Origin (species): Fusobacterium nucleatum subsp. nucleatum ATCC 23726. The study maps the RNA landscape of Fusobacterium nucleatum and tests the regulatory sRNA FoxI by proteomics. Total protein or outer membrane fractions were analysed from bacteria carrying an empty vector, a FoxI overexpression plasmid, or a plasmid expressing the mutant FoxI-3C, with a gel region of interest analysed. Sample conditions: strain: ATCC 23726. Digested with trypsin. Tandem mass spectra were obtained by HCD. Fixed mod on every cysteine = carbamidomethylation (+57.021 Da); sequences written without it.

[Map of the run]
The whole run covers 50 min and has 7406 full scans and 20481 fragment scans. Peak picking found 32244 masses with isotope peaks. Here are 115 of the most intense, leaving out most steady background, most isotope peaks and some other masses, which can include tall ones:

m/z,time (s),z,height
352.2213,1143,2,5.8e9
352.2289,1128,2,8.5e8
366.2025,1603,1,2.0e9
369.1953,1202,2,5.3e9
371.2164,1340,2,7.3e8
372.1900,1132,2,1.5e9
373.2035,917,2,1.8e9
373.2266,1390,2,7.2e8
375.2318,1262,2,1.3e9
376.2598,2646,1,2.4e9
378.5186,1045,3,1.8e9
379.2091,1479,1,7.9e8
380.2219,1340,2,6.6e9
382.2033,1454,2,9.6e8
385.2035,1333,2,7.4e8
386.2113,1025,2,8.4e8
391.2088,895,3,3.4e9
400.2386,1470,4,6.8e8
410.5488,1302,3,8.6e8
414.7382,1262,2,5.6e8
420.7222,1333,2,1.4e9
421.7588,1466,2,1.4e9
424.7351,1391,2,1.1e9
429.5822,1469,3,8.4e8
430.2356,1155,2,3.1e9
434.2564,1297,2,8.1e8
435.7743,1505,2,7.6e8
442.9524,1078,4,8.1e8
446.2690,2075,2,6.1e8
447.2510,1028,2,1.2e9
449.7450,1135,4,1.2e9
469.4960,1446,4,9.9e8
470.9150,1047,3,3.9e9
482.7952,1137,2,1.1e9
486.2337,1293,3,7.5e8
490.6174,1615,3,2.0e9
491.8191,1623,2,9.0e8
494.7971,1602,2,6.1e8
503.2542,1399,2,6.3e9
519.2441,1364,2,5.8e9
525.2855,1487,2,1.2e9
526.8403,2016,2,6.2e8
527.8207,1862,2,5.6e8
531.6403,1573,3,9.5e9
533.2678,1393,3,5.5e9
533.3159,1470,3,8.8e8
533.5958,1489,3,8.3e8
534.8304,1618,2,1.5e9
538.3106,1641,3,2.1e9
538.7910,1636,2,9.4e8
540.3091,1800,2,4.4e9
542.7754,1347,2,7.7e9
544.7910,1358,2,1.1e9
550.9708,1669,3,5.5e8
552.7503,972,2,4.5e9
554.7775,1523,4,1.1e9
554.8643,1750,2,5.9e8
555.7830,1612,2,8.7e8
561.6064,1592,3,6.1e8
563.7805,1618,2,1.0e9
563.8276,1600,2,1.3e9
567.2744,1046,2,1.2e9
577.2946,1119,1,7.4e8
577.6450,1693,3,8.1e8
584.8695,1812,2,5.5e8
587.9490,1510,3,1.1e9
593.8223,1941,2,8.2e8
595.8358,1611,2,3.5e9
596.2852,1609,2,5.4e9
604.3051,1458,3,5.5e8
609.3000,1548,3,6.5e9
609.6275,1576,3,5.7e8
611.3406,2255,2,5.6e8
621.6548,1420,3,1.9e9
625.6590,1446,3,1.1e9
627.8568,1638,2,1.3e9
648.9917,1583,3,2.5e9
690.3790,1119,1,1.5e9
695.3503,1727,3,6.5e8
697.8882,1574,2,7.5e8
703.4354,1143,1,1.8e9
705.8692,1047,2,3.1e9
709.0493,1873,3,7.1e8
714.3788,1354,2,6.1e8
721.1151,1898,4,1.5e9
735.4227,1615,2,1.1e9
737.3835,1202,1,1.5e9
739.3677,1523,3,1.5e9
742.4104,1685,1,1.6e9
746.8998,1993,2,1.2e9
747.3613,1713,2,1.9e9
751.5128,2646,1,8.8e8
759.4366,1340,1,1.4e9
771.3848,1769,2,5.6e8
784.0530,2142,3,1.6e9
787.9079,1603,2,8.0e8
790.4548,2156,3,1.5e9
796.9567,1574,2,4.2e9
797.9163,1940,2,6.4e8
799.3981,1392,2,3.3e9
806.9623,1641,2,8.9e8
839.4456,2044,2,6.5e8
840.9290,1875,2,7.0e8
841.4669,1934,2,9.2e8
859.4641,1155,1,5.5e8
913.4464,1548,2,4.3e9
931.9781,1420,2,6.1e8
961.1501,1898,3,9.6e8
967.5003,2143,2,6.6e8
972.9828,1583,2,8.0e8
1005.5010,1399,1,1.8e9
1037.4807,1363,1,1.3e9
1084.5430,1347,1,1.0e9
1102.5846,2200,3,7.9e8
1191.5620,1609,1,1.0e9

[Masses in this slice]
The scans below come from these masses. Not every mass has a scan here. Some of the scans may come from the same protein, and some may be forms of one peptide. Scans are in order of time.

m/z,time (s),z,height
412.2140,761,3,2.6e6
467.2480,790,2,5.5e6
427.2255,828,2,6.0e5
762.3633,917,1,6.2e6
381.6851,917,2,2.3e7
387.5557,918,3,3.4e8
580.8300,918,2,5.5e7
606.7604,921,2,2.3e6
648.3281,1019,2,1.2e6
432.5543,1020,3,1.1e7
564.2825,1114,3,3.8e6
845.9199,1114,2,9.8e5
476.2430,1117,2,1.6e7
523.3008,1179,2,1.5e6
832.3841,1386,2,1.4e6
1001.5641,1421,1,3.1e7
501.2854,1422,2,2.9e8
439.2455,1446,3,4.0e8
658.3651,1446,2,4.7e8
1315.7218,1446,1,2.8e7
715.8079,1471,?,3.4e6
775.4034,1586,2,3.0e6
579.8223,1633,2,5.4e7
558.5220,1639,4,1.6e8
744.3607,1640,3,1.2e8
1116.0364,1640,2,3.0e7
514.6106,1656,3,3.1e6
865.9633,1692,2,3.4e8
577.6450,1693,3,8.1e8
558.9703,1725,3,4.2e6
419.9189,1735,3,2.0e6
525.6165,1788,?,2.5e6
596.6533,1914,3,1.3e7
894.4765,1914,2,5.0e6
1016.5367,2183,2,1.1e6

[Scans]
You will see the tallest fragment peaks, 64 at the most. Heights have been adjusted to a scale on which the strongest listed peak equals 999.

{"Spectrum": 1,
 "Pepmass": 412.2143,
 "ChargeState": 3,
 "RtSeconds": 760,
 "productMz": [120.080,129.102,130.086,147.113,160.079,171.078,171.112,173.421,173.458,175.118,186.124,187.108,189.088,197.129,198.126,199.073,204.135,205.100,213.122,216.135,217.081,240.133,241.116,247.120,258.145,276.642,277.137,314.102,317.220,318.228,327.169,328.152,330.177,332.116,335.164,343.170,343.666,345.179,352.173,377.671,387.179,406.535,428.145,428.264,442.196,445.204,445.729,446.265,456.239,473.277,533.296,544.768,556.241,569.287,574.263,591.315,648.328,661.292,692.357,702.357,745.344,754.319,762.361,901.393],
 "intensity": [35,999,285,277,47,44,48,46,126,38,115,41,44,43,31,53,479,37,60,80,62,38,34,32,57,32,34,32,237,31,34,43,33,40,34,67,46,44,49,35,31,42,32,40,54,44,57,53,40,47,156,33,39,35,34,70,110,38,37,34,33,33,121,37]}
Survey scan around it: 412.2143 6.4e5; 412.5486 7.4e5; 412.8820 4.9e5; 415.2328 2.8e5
Peptide: KESKNDSELGK
Assignment confidence: 0.99
Next best: none found
Source protein: Phosphoglycerate kinase (pgk, Q8RFN7)
Peak identities: 129.102 = y1-18; 204.135 = y2; 130.086 = y1-17; 147.113 = y1; 317.220 = y3; 533.296 = y5; 762.361 = y7; 186.124 = y2-18; 648.328 = y6; 216.135 = int. SK; 217.081 = int. ES; 445.729 = y8^2; 258.145 = b2; 199.073 = int. ES-18; 446.265 = y4; 473.277 = b4; 345.179 = b3; 445.204 = int. SKND; 189.088 = int. ES-28; 328.152 = b3-17; 406.535 = prec-17^3; 187.108 = y2-17; 456.239 = b4-17; 240.133 = b2-18; 901.393 = b8-17; 241.116 = b2-17; 327.169 = b3-18; 330.177 = int. SKN; 544.768 = b10^2; 745.344 = y7-17; 198.126 = int. SK-18

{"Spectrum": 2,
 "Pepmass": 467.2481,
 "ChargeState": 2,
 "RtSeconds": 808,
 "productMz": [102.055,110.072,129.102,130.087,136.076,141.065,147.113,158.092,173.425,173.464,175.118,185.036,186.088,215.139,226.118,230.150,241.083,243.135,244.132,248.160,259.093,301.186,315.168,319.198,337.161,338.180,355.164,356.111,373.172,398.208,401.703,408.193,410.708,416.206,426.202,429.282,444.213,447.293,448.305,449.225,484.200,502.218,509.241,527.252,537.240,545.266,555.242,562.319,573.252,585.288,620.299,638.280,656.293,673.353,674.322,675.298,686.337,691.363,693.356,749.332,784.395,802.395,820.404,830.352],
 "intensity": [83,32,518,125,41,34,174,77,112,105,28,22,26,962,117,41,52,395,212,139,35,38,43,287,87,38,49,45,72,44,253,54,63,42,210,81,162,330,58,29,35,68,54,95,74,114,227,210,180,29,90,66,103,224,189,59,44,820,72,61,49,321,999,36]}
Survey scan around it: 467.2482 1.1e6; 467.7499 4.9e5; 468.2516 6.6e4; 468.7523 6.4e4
Peptide: IEEDKATK
Assignment confidence: 0.99
Next best: none found
Source protein: Phosphoglycerate kinase (pgk, Q8RFN7)
Peak identities: 820.404 = y7; 215.139 = a2; 691.363 = y6; 129.102 = y1-18; 243.135 = b2; 447.293 = y4; 802.395 = y7-18; 319.198 = y3; 401.703 = y7-18^2; 673.353 = y6-18; 244.132 = int. DK; 562.319 = y5; 147.113 = y1; 444.213 = int. EDKA; 248.160 = y2; 130.087 = y1-17; 102.055 = immonium E; 429.282 = y4-18; 373.172 = int. EDK; 502.218 = int. EEDK; 410.708 = y7^2; 241.083 = int. EE-18; 355.164 = int. EDK-18; 686.337 = b6; 315.168 = int. DKA; 230.150 = y2-18; 301.186 = y3-18; 259.093 = int. EE

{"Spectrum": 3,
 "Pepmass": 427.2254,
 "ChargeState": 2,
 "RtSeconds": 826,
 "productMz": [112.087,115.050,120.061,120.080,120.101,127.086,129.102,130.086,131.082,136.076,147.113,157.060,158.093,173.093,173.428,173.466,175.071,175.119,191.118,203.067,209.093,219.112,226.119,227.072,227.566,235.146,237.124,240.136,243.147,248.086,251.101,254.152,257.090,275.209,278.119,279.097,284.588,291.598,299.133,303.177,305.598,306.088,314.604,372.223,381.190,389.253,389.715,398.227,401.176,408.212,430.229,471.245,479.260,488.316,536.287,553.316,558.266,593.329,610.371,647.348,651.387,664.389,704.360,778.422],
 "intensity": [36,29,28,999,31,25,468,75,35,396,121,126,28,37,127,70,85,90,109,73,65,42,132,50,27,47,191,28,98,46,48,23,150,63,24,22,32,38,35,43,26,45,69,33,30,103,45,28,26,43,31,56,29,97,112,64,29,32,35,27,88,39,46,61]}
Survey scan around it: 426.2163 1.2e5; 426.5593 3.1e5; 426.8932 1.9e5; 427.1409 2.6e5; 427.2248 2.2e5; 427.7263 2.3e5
Peptide: SDYVNKK
Assignment confidence: 0.90
Next best: none found
Source protein: peptidylprolyl isomerase (HMPREF0397_0661, D5RBS6)
Peak identities: 129.102 = y1-18; 136.076 = immonium Y; 147.113 = y1; 389.253 = y3; 488.316 = y4; 651.387 = y5; 175.071 = a2; 130.086 = y1-17; 203.067 = b2; 275.209 = y2; 372.223 = y3-17

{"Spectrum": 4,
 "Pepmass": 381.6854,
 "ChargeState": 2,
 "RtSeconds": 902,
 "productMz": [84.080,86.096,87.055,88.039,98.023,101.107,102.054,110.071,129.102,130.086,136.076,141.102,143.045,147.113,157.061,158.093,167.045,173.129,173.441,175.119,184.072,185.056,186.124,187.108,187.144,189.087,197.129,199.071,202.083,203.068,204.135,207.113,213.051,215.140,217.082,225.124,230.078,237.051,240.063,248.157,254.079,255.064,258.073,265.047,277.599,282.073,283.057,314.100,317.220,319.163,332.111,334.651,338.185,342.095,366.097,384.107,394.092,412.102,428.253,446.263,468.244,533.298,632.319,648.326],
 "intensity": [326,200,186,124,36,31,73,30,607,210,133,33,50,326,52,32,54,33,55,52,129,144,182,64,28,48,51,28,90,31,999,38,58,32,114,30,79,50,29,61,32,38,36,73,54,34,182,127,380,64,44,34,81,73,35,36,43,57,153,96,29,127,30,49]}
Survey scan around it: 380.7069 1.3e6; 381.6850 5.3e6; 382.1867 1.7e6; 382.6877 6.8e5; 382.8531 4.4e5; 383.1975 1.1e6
Compared with scan 1, this peptide measures about 472.26 Da lighter. Recurring here: that scan's y1, y2, y3, y4, y5 and y6.
Peptide: NDSELGK
Assignment confidence: 0.99
Next best: none found
Source protein: Phosphoglycerate kinase (pgk, Q8RFN7)
Peak identities: 204.135 = y2; 129.102 = y1-18; 317.220 = y3; 147.113 = y1; 84.080 = immonium K-17; 130.086 = y1-17; 86.096 = immonium L/I; 87.055 = a1; 186.124 = y2-18; 428.253 = y4-18; 185.056 = int. DS-18; 533.298 = y5; 314.100 = int. DSE-18; 88.039 = immonium D; 217.082 = int. SE; 446.263 = y4; 202.083 = a2; 230.078 = b2; 102.054 = immonium E; 187.108 = y2-17; 213.051 = b2-17; 648.326 = y6; 189.087 = int. SE-28; 332.111 = int. DSE; 101.107 = immonium K; 203.068 = int. DS; 199.071 = int. SE-18

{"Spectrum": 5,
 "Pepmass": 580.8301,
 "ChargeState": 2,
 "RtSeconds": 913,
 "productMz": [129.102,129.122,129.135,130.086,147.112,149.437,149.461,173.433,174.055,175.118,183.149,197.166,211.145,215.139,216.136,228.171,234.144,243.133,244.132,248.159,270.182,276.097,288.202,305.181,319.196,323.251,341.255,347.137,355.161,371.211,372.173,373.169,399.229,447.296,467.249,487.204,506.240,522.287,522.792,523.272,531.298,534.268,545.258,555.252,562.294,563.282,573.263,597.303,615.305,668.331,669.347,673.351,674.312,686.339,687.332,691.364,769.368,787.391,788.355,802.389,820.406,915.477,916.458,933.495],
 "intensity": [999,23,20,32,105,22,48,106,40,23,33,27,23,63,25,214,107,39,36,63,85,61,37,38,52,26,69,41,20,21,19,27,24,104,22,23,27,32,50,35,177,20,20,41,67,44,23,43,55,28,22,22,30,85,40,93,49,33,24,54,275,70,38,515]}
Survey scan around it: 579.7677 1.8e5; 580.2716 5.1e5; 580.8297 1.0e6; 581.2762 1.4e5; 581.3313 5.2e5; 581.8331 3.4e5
Relative to scan 2, this peptide measures about 227.16 Da heavier. Shared peaks include that scan's y1, y2, y3, y4, y6 and y7.
Peptide: VKIEEDKATK
Assignment confidence: 0.99
Next best: none found
Source protein: Phosphoglycerate kinase (pgk, Q8RFN7)
Peak identities: 129.102 = y1-18; 933.495 = y8; 820.406 = y7; 228.171 = b2; 531.298 = y9^2; 147.112 = y1; 447.296 = y4; 691.364 = y6; 915.477 = y8-18; 341.255 = b3; 248.159 = y2; 215.139 = int. IE-28; 802.389 = y7-18; 319.196 = y3; 243.133 = int. IE; 916.458 = y8-17; 130.086 = y1-17; 522.287 = y9-18^2; 487.204 = int. IEED; 211.145 = b2-17; 673.351 = y6-18; 467.249 = y8^2

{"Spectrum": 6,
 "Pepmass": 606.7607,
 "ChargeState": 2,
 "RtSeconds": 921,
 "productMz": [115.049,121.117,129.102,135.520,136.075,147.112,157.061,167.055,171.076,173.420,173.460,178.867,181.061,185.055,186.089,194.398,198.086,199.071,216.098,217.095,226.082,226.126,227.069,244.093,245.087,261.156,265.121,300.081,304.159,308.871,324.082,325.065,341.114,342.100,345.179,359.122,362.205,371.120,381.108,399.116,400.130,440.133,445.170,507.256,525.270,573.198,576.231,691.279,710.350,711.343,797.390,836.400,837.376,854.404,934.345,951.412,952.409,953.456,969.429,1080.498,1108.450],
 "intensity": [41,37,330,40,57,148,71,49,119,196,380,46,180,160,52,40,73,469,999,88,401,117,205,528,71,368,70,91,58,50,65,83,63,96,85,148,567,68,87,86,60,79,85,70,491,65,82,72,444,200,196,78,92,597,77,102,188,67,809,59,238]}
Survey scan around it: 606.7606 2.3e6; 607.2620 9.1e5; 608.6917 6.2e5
Peptide: NEDGSGQYTNK
Assignment confidence: 0.99
Next best: none found
Source protein: OmpA family protein (HMPREF0397_0908, D5RCH3)
Peak identities: 216.098 = a2; 969.429 = y9; 854.404 = y8; 362.205 = y3; 244.093 = b2; 525.270 = y4; 710.350 = y6; 226.082 = b2-18; 261.156 = y2; 129.102 = y1-18; 227.069 = b2-17; 797.390 = y7; 952.409 = y9-17; 359.122 = b3; 147.112 = y1; 951.412 = y9-18; 837.376 = y8-17; 399.116 = b4-17; 345.179 = y3-17; 836.400 = y8-18; 507.256 = y4-18; 265.121 = int. YT; 341.114 = b3-18; 136.075 = immonium Y; 186.089 = int. GQ

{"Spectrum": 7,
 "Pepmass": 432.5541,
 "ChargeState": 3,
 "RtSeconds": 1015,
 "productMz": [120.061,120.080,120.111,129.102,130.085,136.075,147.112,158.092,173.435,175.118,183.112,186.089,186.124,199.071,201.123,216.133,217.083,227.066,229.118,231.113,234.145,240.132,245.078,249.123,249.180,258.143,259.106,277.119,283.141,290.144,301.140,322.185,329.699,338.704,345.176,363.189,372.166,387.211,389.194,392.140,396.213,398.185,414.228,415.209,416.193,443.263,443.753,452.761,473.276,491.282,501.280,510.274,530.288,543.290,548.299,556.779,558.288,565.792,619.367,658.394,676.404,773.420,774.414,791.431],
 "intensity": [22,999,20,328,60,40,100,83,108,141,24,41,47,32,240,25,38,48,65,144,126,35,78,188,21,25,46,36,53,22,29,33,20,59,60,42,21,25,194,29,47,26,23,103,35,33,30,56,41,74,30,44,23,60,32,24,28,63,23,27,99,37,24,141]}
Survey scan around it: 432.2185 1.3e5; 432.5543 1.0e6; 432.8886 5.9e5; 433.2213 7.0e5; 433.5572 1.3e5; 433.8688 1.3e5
Peptide: FEDLDGKKESK
Assignment confidence: 0.99
Next best: none found
Source protein: Phosphoglycerate kinase (pgk, Q8RFN7)
Peak identities: 120.080 = immonium F; 129.102 = y1-18; 201.123 = int. DL-28; 249.123 = a2; 791.431 = y7; 234.145 = y2; 147.112 = y1; 676.404 = y6; 245.078 = int. ED; 491.282 = y4; 229.118 = int. DL; 565.792 = y10-18^2; 130.085 = y1-17; 345.176 = y3-18; 338.704 = y6^2; 452.761 = y8^2; 227.066 = int. ED-18; 186.124 = int. GK; 396.213 = y7^2; 259.106 = b2-18; 510.274 = y9^2; 363.189 = y3; 473.276 = y4-18; 217.083 = int. ES; 773.420 = y7-18; 277.119 = b2; 443.263 = int. GKKE; 199.071 = int. ES-18; 443.753 = y8-18^2; 392.140 = b3; 658.394 = y6-18; 216.133 = y2-18; 387.211 = y7-18^2; 774.414 = y7-17; 619.367 = y5; 329.699 = y6-18^2

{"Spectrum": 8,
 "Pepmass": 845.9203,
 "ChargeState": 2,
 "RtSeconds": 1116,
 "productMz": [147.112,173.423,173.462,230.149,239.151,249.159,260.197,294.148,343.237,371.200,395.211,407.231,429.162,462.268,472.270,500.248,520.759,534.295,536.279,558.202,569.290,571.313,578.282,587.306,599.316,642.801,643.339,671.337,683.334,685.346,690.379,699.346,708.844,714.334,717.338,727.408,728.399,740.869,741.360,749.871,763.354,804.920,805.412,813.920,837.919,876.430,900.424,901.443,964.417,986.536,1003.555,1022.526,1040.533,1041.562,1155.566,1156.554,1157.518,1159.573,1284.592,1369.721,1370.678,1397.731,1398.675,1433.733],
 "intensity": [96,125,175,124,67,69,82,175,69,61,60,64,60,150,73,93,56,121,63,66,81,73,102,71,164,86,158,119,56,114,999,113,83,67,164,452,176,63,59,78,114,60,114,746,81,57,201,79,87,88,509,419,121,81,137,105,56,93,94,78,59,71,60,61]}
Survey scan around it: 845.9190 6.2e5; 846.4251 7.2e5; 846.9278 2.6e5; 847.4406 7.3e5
Peptide: VRDEVKPTDDELM[Oxidation]K
Assignment confidence: 0.99
Next best: none found
Source protein: peptidylprolyl isomerase (HMPREF0397_0661, D5RBS6)
Peak identities: 813.920 = prec-64^2; 727.408 = b6; 1022.526 = b9-18; 900.424 = y8-64; 294.148 = y2; 599.316 = b5; 1155.566 = b10; 230.149 = y2-64; 1040.533 = b9; 699.346 = b12^2; 578.282 = b10^2; 147.112 = y1; 1284.592 = b11; 500.248 = b4; 964.417 = y8; 642.801 = b11^2; 569.290 = b10-18^2; 239.151 = b2-17; 558.202 = int. PTDDE; 407.231 = y3; 536.279 = y4; 371.200 = b3; 429.162 = int. PTDD

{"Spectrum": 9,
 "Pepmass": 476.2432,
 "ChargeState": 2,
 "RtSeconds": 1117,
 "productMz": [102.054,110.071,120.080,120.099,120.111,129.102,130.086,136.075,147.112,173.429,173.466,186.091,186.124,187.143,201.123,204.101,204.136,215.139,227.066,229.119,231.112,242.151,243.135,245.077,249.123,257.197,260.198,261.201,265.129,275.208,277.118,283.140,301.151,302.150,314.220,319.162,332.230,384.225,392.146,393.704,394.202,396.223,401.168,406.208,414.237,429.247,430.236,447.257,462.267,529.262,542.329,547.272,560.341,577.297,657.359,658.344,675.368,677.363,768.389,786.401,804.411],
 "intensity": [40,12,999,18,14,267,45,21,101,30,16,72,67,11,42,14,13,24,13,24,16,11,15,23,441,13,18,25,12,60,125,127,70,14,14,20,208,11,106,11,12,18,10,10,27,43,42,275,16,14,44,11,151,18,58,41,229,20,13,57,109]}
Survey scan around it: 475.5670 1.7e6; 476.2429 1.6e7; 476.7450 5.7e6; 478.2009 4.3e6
Relative to scan 7, the neutral mass is about 344.17 Da lighter. The peaks in common include that scan's b2, b3 and y1. Moved by the same mass: scan 7's y6 to 332.230 (y3 here), y7 to 447.257 (y4 here).
Peptide: FEDLDGKK
Assignment confidence: 0.99
Next best: none found
Source protein: Phosphoglycerate kinase (pgk, Q8RFN7)
Peak identities: 120.080 = immonium F; 249.123 = a2; 447.257 = y4; 129.102 = y1-18; 675.368 = y6; 332.230 = y3; 560.341 = y5; 277.118 = b2; 804.411 = y7; 392.146 = b3; 147.112 = y1; 301.151 = int. DGK; 186.124 = int. GK; 275.208 = y2; 657.359 = y6-18; 786.401 = y7-18; 130.086 = y1-17; 542.329 = y5-18; 429.247 = y4-18; 201.123 = int. DL-28; 658.344 = y6-17; 102.054 = immonium E; 414.237 = int. LDGK; 229.119 = int. DL; 245.077 = int. ED; 314.220 = y3-18; 257.197 = y2-18; 227.066 = int. ED-18; 393.704 = y7-18^2; 401.168 = int. DLDG

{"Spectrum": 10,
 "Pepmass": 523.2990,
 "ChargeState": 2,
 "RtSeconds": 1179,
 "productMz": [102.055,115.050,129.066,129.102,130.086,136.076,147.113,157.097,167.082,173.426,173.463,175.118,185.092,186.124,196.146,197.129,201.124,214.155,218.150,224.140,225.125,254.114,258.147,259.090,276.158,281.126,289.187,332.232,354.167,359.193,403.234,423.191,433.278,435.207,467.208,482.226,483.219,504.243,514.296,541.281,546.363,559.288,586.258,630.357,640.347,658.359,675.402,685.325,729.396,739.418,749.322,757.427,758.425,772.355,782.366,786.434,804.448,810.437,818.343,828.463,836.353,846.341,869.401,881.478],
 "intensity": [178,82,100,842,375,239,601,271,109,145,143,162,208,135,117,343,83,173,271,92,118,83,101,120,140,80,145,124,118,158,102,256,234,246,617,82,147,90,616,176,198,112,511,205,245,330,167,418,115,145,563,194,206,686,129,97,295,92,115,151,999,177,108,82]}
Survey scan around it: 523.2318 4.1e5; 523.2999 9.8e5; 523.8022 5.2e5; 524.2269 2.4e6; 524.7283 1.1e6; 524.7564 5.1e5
Peptide: QLEELTGKK
Assignment confidence: 0.99
Next best: none found
Source protein: R-phenyllactate dehydratase, medium subunit (fldB, D5RC20)
Peak identities: 129.102 = y1-18; 514.296 = prec-18^2; 147.113 = y1; 130.086 = y1-17; 804.448 = y7; 433.278 = y4; 546.363 = y5; 102.055 = immonium E; 214.155 = a2; 675.402 = y6; 332.232 = y3; 354.167 = b3-17; 225.125 = b2-17; 786.434 = y7-18; 224.140 = b2-18; 482.226 = b4-18; 881.478 = b8-18
Probable co-eluting peptide: GGPSYYM[Oxidation]EK (2+), giving 115.050 = b2; 276.158 = y2; 423.191 = y3; 586.258 = y4; 749.322 = y5; 836.353 = y6

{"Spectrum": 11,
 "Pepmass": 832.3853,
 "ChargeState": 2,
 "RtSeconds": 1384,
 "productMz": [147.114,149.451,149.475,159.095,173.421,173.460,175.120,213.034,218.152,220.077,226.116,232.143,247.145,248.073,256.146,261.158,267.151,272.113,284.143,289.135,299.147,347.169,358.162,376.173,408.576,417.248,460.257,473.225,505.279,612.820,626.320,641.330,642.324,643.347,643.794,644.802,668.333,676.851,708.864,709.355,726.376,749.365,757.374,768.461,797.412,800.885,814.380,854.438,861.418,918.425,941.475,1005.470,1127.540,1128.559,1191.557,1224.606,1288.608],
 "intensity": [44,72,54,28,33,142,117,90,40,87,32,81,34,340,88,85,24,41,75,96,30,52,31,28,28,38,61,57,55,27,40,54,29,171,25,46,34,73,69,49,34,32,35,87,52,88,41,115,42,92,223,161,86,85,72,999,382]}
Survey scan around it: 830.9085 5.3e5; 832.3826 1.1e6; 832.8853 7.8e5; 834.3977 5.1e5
Peptide: SCKPWSGAM[Oxidation]PEIER
Assignment confidence: 0.99
Next best: none found
Source protein: R-phenyllactate dehydratase, medium subunit (fldB, D5RC20)
Peak identities: 1224.606 = y11-64; 1288.608 = y11; 248.073 = b2; 941.475 = y9-64; 643.347 = y5; 1005.470 = y9; 175.120 = y1; 854.438 = y8-64; 220.077 = a2; 1191.557 = y10; 708.864 = y12^2; 473.225 = b4; 644.802 = y11^2; 861.418 = y7; 626.320 = y5-17; 417.248 = y3; 358.162 = b3-18; 159.095 = immonium W; 376.173 = b3

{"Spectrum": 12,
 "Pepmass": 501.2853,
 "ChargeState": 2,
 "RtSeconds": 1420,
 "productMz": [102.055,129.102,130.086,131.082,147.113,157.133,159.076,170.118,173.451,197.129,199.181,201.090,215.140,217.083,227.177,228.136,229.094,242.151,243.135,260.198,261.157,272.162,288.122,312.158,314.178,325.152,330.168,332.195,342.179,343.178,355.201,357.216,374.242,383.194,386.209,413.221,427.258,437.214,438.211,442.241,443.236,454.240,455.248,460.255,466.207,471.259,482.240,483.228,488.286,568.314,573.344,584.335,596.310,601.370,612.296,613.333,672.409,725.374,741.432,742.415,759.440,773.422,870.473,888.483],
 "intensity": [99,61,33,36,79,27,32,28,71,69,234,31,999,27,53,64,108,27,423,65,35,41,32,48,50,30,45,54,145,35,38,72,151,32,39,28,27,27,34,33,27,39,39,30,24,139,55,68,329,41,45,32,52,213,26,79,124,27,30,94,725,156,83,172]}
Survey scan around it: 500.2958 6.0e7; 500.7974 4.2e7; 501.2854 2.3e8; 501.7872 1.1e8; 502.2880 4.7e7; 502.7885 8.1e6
Peptide: LESAINNLK
Assignment confidence: 0.99
Next best: none found
Source protein: Phosphoglycerate kinase (pgk, Q8RFN7)
Peak identities: 215.140 = a2; 759.440 = y7; 243.135 = b2; 488.286 = y4; 601.370 = y5; 888.483 = y8; 374.242 = y3; 342.179 = int. INN; 471.259 = y4-17; 672.409 = y6; 229.094 = int. NN; 102.055 = immonium E; 742.415 = y7-17; 870.473 = y8-18; 147.113 = y1; 357.216 = y3-17; 260.198 = y2; 228.136 = int. IN; 129.102 = y1-18; 312.158 = b3-18; 330.168 = b3; 272.162 = int. SAI; 386.209 = int. SAIN; 131.082 = int. SA-28; 130.086 = y1-17; 383.194 = b4-18; 159.076 = int. SA; 288.122 = int. ESA; 741.432 = y7-18; 217.083 = int. ES
Probable co-eluting peptide: IIAELQANK (2+), giving 227.177 = b2; 261.157 = y2; 332.195 = y3; 427.258 = b4; 460.255 = y4; 773.422 = y7

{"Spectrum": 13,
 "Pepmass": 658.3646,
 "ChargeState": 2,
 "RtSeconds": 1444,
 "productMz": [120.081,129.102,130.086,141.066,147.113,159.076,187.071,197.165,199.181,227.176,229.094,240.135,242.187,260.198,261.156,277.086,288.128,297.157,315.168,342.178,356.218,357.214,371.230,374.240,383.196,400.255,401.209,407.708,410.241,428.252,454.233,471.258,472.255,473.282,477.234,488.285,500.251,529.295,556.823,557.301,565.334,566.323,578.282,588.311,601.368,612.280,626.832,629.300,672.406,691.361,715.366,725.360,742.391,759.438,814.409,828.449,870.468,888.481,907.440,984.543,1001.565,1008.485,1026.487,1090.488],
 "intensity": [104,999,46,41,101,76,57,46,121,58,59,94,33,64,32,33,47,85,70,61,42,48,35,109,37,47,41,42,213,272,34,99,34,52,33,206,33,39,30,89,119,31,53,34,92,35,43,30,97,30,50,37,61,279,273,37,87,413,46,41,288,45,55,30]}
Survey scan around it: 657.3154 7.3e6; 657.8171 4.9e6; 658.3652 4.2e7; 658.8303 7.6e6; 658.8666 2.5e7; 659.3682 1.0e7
Relative to scan 12, this peptide measures about 314.16 Da heavier. The peaks in common include that scan's y1, y2, y3, y4, y5, y6, y7 and y8. Moved by the same mass: scan 12's b2 to 557.301 (b5 here).
Peptide: GEKLESAINNLK
Assignment confidence: 0.99
Next best: none found
Source protein: Phosphoglycerate kinase (pgk, Q8RFN7)
Peak identities: 129.102 = y1-18; 888.481 = y8; 1001.565 = y9; 759.438 = y7; 428.252 = b4; 410.241 = b4-18; 488.285 = y4; 565.334 = y10^2; 374.240 = y3; 147.113 = y1; 471.258 = y4-17; 672.406 = y6; 601.368 = y5; 557.301 = b5; 870.468 = y8-18; 297.157 = b3-18; 159.076 = a2; 315.168 = b3; 260.198 = y2; 342.178 = int. INN; 229.094 = int. NN; 187.071 = b2; 715.366 = b7; 357.214 = y3-17; 400.255 = a4; 130.086 = y1-17; 984.543 = y9-17; 828.449 = b8; 371.230 = int. EKL; 242.187 = y2-18; 556.823 = y10-17^2
Probable co-eluting peptide: LIEM[Oxidation]PEDLQGR (2+), giving 227.176 = b2; 356.218 = b3; 473.282 = y4; 588.311 = y5; 814.409 = y7; 1090.488 = y9

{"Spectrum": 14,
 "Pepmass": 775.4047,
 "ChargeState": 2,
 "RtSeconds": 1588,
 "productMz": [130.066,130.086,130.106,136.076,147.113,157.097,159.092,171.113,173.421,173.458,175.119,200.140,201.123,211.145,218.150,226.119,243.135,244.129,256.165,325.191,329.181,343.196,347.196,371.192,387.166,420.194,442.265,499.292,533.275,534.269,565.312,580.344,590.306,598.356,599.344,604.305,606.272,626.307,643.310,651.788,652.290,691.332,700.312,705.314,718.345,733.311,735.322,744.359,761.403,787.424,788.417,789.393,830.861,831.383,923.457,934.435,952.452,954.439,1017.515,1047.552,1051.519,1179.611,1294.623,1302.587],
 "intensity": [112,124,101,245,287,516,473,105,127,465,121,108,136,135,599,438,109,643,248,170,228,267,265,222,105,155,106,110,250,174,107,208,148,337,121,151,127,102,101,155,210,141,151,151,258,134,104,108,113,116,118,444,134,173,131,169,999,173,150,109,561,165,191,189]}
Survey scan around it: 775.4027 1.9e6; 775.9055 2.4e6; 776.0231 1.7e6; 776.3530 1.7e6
Peptide: GVVDKVYANAWEAK
Assignment confidence: 0.99
Next best: none found
Source protein: R-phenyllactate dehydratase, medium subunit (fldB, D5RC20)
Peak identities: 952.452 = y8; 244.129 = int. DK; 218.150 = y2; 1051.519 = y9; 157.097 = b2; 159.092 = immonium W; 789.393 = y7; 598.356 = b6; 147.113 = y1; 343.196 = a4; 347.196 = y3; 718.345 = y6; 533.275 = y4; 256.165 = b3; 136.076 = immonium Y; 329.181 = y3-18; 371.192 = b4; 580.344 = b6-18; 1294.623 = y11; 934.435 = y8-18; 1179.611 = y10; 604.305 = y5; 590.306 = y10^2; 201.123 = y2-17; 130.086 = y1-17; 499.292 = b5; 200.140 = y2-18; 442.265 = int. VVDK; 387.166 = int. AWE

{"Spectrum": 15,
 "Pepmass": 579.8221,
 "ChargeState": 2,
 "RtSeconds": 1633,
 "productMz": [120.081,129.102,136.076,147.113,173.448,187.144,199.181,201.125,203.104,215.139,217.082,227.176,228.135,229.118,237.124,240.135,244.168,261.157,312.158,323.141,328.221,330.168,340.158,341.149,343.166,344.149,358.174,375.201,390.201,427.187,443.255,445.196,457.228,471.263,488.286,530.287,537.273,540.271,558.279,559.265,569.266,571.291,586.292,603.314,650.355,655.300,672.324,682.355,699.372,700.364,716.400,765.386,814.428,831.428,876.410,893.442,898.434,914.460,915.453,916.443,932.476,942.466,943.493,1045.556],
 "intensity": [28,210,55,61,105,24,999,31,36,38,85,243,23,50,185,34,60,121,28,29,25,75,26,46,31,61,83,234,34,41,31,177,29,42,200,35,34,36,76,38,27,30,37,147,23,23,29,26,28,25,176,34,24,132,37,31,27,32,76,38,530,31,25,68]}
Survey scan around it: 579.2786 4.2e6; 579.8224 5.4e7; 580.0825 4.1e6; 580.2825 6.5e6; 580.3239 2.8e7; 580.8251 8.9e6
Peptide: IITDLDLNNK
Assignment confidence: 0.50
Next best: LITDLDLNNK 0.50
Source protein: Phosphoglycerate kinase (pgk, Q8RFN7)
Peak identities (top candidate): 199.181 = a2; 932.476 = y8; 227.176 = b2; 375.201 = y3; 129.102 = y1-18; 488.286 = y4; 445.196 = int. TDLD; 716.400 = y6; 603.314 = y5; 831.428 = y7; 261.157 = y2; 217.082 = int. TD; 358.174 = y3-17; 915.453 = y8-17; 330.168 = int. ITD; 1045.556 = y9; 147.113 = y1; 344.149 = int. DLD; 229.118 = int. DL; 471.263 = y4-17; 215.139 = int. IT; 586.292 = y5-17; 914.460 = y8-18; 343.166 = int. DLN; 443.255 = b4; 201.125 = int. DL-28; 312.158 = int. ITD-18; 699.372 = y6-17; 328.221 = b3; 187.144 = int. IT-28; 228.135 = int. LN

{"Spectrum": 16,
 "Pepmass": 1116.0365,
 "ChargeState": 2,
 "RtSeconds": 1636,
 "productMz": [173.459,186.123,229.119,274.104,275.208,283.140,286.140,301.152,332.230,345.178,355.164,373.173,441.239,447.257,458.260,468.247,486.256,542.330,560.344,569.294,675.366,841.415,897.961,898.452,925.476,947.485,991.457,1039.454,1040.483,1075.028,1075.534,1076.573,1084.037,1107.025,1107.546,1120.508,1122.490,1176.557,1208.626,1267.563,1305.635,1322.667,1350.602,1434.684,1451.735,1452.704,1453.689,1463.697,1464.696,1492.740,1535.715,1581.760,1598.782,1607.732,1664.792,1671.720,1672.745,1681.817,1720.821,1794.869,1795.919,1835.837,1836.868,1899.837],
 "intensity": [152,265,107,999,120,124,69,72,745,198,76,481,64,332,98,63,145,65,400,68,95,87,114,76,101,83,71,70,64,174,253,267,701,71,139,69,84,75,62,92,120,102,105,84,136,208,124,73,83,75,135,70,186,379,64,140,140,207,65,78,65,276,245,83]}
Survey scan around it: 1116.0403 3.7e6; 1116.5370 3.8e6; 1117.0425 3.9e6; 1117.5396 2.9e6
Compared with scan 9, the neutral mass is about 1279.59 Da heavier. Shared peaks include that scan's y2, y3, y4, y5 and y6. Moved by the same mass: that scan's b3 to 1671.720 (b14 here).
Peptide: SGEVLM[Oxidation]FENTRFEDLDGKK
Assignment confidence: 0.99
Next best: none found
Source protein: Phosphoglycerate kinase (pgk, Q8RFN7)
Peak identities: 274.104 = b3; 332.230 = y3; 1084.037 = prec-64^2; 373.173 = b4; 560.344 = y5; 1607.732 = b14-64; 447.257 = y4; 1835.837 = b16-64; 186.123 = int. GK; 1681.817 = y14-64; 345.178 = a4; 1598.782 = y13; 486.256 = b5; 1671.720 = b14; 1305.635 = y11-17; 275.208 = y2; 229.119 = int. EV; 1322.667 = y11; 458.260 = a5; 675.366 = y6; 1434.684 = y12-17; 1899.837 = b16; 355.164 = b4-18; 301.152 = int. DGK; 1107.025 = prec-18^2; 1581.760 = y13-17; 286.140 = int. GEV; 569.294 = b6-64; 542.330 = y5-18; 1720.821 = b15-64; 468.247 = b5-18; 1208.626 = y10

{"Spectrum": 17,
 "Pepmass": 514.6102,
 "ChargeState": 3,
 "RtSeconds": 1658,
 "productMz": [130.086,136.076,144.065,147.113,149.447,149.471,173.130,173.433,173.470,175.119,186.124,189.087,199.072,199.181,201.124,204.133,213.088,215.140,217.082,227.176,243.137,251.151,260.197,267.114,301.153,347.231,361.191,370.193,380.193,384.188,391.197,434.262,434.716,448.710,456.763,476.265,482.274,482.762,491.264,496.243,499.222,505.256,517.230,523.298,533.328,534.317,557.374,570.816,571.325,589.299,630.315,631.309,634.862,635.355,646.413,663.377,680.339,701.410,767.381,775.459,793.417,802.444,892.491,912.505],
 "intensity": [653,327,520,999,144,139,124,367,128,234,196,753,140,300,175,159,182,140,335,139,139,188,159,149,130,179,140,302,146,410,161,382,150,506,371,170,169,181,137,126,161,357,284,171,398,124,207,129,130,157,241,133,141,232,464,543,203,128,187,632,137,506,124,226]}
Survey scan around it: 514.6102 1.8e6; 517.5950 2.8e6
Peptide: DTGKDLHELVSSIK
Assignment confidence: 0.99
Next best: none found
Source protein: Phosphoglucosamine mutase (glmM, Q8R6A7)
Peak identities: 147.113 = y1; 189.087 = a2; 130.086 = y1-17; 775.459 = y7; 663.377 = y12^2; 448.710 = b8^2; 646.413 = y6; 384.188 = b7^2; 533.328 = y5; 434.262 = y4; 456.763 = y8^2; 505.256 = b9^2; 217.082 = b2; 517.230 = b5; 630.315 = b6; 912.505 = y8; 186.124 = int. GK; 251.151 = int. LH; 767.381 = b7; 347.231 = y3; 201.124 = int. SI; 499.222 = b5-18; 260.197 = y2; 589.299 = b11-18^2; 380.193 = int. LHE; 634.862 = y11^2; 199.072 = b2-18; 301.153 = int. GKD; 570.816 = y10^2; 496.243 = b9-18^2; 173.130 = int. SI-28

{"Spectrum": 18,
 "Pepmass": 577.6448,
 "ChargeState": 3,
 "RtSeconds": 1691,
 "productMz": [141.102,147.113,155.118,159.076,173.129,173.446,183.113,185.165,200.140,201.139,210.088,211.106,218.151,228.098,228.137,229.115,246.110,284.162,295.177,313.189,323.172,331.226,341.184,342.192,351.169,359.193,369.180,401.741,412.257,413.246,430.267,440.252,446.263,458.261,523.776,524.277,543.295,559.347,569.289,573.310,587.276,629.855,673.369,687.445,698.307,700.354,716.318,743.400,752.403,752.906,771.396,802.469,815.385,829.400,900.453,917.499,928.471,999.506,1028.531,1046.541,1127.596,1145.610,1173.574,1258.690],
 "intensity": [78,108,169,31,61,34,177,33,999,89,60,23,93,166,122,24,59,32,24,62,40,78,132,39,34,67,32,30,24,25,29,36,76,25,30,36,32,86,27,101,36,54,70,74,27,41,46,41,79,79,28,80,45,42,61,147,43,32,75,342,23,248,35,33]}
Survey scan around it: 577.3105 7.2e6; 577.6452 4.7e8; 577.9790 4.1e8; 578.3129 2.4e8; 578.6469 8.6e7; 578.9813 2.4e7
Peptide: NIGTSLVEDDKLDLAK
Assignment confidence: 0.99
Next best: none found
Source protein: Phosphoglycerate kinase (pgk, Q8RFN7)
Peak identities: 200.140 = a2; 1046.541 = y9; 1145.610 = y10; 228.098 = int. GTS-18; 917.499 = y8; 228.137 = b2; 147.113 = y1; 573.310 = y10^2; 218.151 = y2; 559.347 = y5; 802.469 = y7; 752.906 = y14^2 iso1; 752.403 = y14^2; 446.263 = y4; 1028.531 = y9-18; 687.445 = y6; 673.369 = y12^2; 359.193 = int. IGTS; 246.110 = int. GTS; 629.855 = y11^2; 743.400 = y14-18^2; 524.277 = y9^2 iso1; 1258.690 = y11; 369.180 = b4-17; 159.076 = int. GT; 523.776 = y9^2; 401.741 = y7^2; 1127.596 = y10-18; 211.106 = b2-17

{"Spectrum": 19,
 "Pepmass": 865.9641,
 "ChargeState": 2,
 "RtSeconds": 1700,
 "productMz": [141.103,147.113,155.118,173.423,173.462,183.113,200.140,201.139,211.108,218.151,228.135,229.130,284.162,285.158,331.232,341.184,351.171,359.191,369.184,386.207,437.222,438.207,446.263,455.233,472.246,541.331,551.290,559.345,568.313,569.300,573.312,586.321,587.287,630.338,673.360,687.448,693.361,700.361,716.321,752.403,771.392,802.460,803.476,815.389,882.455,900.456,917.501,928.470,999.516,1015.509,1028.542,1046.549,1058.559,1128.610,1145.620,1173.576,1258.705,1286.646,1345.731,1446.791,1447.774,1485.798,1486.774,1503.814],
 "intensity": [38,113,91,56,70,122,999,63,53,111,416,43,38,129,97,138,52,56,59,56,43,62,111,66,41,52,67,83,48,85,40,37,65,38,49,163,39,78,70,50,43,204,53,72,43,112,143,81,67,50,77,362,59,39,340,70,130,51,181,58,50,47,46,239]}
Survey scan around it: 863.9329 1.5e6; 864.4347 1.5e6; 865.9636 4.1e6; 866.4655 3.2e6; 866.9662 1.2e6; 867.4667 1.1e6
Same neutral mass as scan 18, in a different charge state and at about the same time. The peaks in common include that scan's y7, y8, y9, y10, y10^2, y11, y12^2 and y14^2.
Peptide: NIGTSLVEDDKLDLAK
Assignment confidence: 0.99
Next best: none found
Source protein: Phosphoglycerate kinase (pgk, Q8RFN7)
Peak identities: 200.140 = a2; 228.135 = b2; 1046.549 = y9; 1145.620 = y10; 1503.814 = y14; 802.460 = y7; 1345.731 = y12; 687.448 = y6; 917.501 = y8; 1258.705 = y11; 285.158 = b3; 147.113 = y1; 900.456 = y8-17; 218.151 = y2; 446.263 = y4; 331.232 = y3; 569.300 = b6-17; 559.345 = y5; 1028.542 = y9-18; 455.233 = b5-18; 369.184 = b4-17; 1446.791 = y13; 386.207 = b4; 211.108 = b2-17; 541.331 = y5-18; 752.403 = y14^2; 673.360 = y12^2; 568.313 = b6-18; 1485.798 = y14-18; 1486.774 = y14-17; 472.246 = int. DDKL; 573.312 = y10^2; 586.321 = b6

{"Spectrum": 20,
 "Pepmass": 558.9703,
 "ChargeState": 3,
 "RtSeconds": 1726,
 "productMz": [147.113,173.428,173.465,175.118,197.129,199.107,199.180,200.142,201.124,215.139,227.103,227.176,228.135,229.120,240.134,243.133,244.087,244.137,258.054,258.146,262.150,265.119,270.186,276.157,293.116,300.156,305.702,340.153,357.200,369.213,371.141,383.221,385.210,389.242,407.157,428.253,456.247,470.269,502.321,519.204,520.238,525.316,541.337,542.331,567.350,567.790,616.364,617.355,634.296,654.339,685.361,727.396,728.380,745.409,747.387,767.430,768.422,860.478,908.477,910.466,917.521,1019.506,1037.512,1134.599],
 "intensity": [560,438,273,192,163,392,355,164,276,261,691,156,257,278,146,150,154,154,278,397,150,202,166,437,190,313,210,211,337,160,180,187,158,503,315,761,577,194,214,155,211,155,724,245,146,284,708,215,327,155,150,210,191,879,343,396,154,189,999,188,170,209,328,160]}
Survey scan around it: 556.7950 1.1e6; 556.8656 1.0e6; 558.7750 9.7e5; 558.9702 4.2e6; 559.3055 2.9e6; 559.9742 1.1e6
Peptide: IKDLAPEYENLLEK
Assignment confidence: 0.80
Next best: IKDLAPEYENLIEK 0.15
Source protein: peptidylprolyl isomerase (HMPREF0397_0661, D5RBS6)
Peak identities (top candidate): 908.477 = y7; 745.409 = y6; 428.253 = int. KDLA; 541.337 = b5; 616.364 = y5; 147.113 = y1; 389.242 = y3; 276.157 = y2; 258.146 = y2-18; 767.430 = b7; 1037.512 = y8; 407.157 = int. YEN; 300.156 = int. DLA; 567.790 = y9^2; 502.321 = y4; 520.238 = int. YENL; 727.396 = y6-18; 1019.506 = y8-18; 728.380 = y6-17

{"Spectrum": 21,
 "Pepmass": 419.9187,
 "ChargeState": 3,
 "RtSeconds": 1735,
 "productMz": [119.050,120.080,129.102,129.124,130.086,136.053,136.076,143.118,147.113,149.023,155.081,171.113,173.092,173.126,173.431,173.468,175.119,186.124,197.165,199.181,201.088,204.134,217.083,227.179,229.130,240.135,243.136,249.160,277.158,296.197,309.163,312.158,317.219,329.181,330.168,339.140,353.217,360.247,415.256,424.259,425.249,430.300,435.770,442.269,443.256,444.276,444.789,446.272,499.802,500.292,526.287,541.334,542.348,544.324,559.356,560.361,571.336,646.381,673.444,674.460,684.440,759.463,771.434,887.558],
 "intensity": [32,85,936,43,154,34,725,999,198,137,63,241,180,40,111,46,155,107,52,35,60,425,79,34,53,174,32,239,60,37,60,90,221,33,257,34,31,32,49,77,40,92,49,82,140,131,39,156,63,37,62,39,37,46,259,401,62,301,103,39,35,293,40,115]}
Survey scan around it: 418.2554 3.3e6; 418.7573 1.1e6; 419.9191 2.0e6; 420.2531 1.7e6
Peptide: AVAEKLSELLGK
Assignment confidence: 0.99
Next best: none found
Source protein: Phosphoglycerate kinase (pgk, Q8RFN7)
Peak identities: 143.118 = a2; 129.102 = y1-18; 204.134 = y2; 646.381 = y6; 759.463 = y7; 559.356 = y5; 330.168 = int. LSE; 171.113 = b2; 317.219 = y3; 147.113 = y1; 173.092 = int. AE-28; 130.086 = y1-17; 444.276 = y8^2; 887.558 = y8; 186.124 = y2-18; 430.300 = y4; 312.158 = int. LSE-18; 442.269 = int. AEKL; 217.083 = int. SE; 499.802 = y9-18^2; 201.088 = int. AE; 435.770 = y8-17^2; 544.324 = y10^2; 541.334 = y5-18; 500.292 = y9-17^2; 329.181 = int. AEK; 243.136 = int. EL

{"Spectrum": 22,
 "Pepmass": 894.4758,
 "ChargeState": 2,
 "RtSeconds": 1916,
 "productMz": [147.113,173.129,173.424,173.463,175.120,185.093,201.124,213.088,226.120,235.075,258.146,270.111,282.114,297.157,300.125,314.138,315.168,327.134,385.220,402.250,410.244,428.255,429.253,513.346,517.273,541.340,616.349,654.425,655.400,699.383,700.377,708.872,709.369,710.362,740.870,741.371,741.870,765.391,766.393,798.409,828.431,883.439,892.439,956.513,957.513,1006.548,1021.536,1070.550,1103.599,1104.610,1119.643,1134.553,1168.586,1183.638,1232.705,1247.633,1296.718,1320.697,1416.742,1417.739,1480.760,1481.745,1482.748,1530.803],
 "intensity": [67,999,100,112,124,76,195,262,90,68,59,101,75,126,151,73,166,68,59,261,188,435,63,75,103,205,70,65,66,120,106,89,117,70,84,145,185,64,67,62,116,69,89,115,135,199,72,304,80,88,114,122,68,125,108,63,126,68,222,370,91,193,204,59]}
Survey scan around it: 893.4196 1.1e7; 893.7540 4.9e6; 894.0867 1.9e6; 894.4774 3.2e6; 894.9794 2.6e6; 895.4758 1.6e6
Peptide: ADKILIGGAM[Oxidation]M[Oxidation]FTFLK
Assignment confidence: 0.90
Next best: none found
Source protein: Phosphoglycerate kinase (pgk, Q8RFN7)
Peak identities: 428.255 = b4; 1070.550 = y10-64; 541.340 = b5; 410.244 = b4-18; 315.168 = b3; 1296.718 = y12-64; 297.157 = b3-18; 1183.638 = y11-64; 1134.553 = y10; 513.346 = a5; 147.113 = y1; 655.400 = y5; 654.425 = b6; 1247.633 = y11

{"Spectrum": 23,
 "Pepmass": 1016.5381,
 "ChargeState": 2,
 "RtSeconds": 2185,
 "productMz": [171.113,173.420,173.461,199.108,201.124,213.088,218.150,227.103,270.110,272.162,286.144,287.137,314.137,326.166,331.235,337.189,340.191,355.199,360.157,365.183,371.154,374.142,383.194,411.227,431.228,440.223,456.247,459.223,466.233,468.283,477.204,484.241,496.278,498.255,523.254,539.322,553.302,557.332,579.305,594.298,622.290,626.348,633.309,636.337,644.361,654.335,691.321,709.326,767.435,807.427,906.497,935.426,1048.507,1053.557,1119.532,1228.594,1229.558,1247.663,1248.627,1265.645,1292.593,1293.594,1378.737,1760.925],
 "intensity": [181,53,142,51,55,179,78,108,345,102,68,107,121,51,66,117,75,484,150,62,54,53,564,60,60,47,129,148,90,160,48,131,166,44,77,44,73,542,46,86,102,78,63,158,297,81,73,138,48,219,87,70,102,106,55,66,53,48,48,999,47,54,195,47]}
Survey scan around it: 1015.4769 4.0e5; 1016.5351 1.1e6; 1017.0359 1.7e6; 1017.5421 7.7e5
Peptide: GITPDGIIPDFVYSPEIAK
Assignment confidence: 0.99
Next best: none found
Source protein: peptidylprolyl isomerase (HMPREF0397_0661, D5RBS6)
Peak identities: 1265.645 = y11; 383.194 = int. PDGI; 557.332 = y5; 270.110 = int. PDG; 644.361 = y6; 807.427 = y7; 1378.737 = y12; 171.113 = b2; 213.088 = int. PD; 496.278 = int. PDGII; 636.337 = b7-18; 360.157 = int. PDF; 459.223 = int. PDFV; 709.326 = int. PDFVYS; 484.241 = b5; 456.247 = a5; 314.137 = int. TPD; 227.103 = int. PE; 1053.557 = y9; 622.290 = int. PDFVY; 272.162 = b3; 466.233 = b5-18; 906.497 = y8; 218.150 = y2; 626.348 = y6-18; 523.254 = b6-18; 340.191 = int. PEI; 331.235 = y3; 411.227 = int. PEIA; 201.124 = y2-17; 371.154 = int. TPDG; 199.108 = int. TP; 1248.627 = y11-17; 767.435 = b8; 1760.925 = y16; 539.322 = y5-18

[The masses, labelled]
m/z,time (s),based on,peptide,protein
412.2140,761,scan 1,KESKNDSELGK,pgk
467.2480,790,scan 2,IEEDKATK,pgk
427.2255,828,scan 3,SDYVNKK,peptidylprolyl isomerase (D5RBS6)
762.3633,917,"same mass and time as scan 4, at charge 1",NDSELGK,pgk
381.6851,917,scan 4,NDSELGK,pgk
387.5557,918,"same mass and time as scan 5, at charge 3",VKIEEDKATK,pgk
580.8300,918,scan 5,VKIEEDKATK,pgk
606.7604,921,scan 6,NEDGSGQYTNK,OmpA family protein (D5RCH3)
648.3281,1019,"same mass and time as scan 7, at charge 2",FEDLDGKKESK,pgk
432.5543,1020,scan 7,FEDLDGKKESK,pgk
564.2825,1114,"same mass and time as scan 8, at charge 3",VRDEVKPTDDELM[Oxidation]K,peptidylprolyl isomerase (D5RBS6)
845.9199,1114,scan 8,VRDEVKPTDDELM[Oxidation]K,peptidylprolyl isomerase (D5RBS6)
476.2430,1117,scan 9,FEDLDGKK,pgk
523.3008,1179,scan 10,QLEELTGKK,fldB
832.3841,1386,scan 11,SCKPWSGAM[Oxidation]PEIER,fldB
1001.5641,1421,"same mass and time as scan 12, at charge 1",LESAINNLK,pgk
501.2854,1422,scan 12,LESAINNLK,pgk
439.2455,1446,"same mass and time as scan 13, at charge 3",GEKLESAINNLK,pgk
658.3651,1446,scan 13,GEKLESAINNLK,pgk
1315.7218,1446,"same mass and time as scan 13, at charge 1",GEKLESAINNLK,pgk
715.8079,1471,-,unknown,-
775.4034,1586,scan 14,GVVDKVYANAWEAK,fldB
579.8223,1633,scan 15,IITDLDLNNK (I or L uncertain),pgk
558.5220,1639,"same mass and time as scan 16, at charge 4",SGEVLM[Oxidation]FENTRFEDLDGKK,pgk
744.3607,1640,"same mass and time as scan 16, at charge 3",SGEVLM[Oxidation]FENTRFEDLDGKK,pgk
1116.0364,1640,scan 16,SGEVLM[Oxidation]FENTRFEDLDGKK,pgk
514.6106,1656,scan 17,DTGKDLHELVSSIK,glmM
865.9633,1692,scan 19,NIGTSLVEDDKLDLAK,pgk
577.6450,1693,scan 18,NIGTSLVEDDKLDLAK,pgk
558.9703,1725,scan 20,IKDLAPEYENLLEK (I or L uncertain),peptidylprolyl isomerase (D5RBS6)
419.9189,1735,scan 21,AVAEKLSELLGK,pgk
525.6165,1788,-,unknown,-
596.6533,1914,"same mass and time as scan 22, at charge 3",ADKILIGGAM[Oxidation]M[Oxidation]FTFLK,pgk
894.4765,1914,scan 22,ADKILIGGAM[Oxidation]M[Oxidation]FTFLK,pgk
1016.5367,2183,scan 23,GITPDGIIPDFVYSPEIAK,peptidylprolyl isomerase (D5RBS6)

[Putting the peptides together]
- Scans 1, 2, 4, 5, 7, 9, 12, 13, 15, 16, 18, 19, 21 and 22: 13 peptides of Phosphoglycerate kinase (pgk, Q8RFN7). These scans cover residues 4-13, 62-71, 75-86, 96-136, 219-234 and 239-254 of its 398 residues.
- Scans 3, 8, 20 and 23: 4 peptides of peptidylprolyl isomerase (HMPREF0397_0661, D5RBS6). These scans cover residues 210-223, 302-315, 485-503 and 548-554 of its 563 residues.
- Scans 10, 11 and 14: 3 peptides of R-phenyllactate dehydratase, medium subunit (fldB, D5RC20). These scans cover residues 28-41, 181-189 and 357-370 of its 442 residues.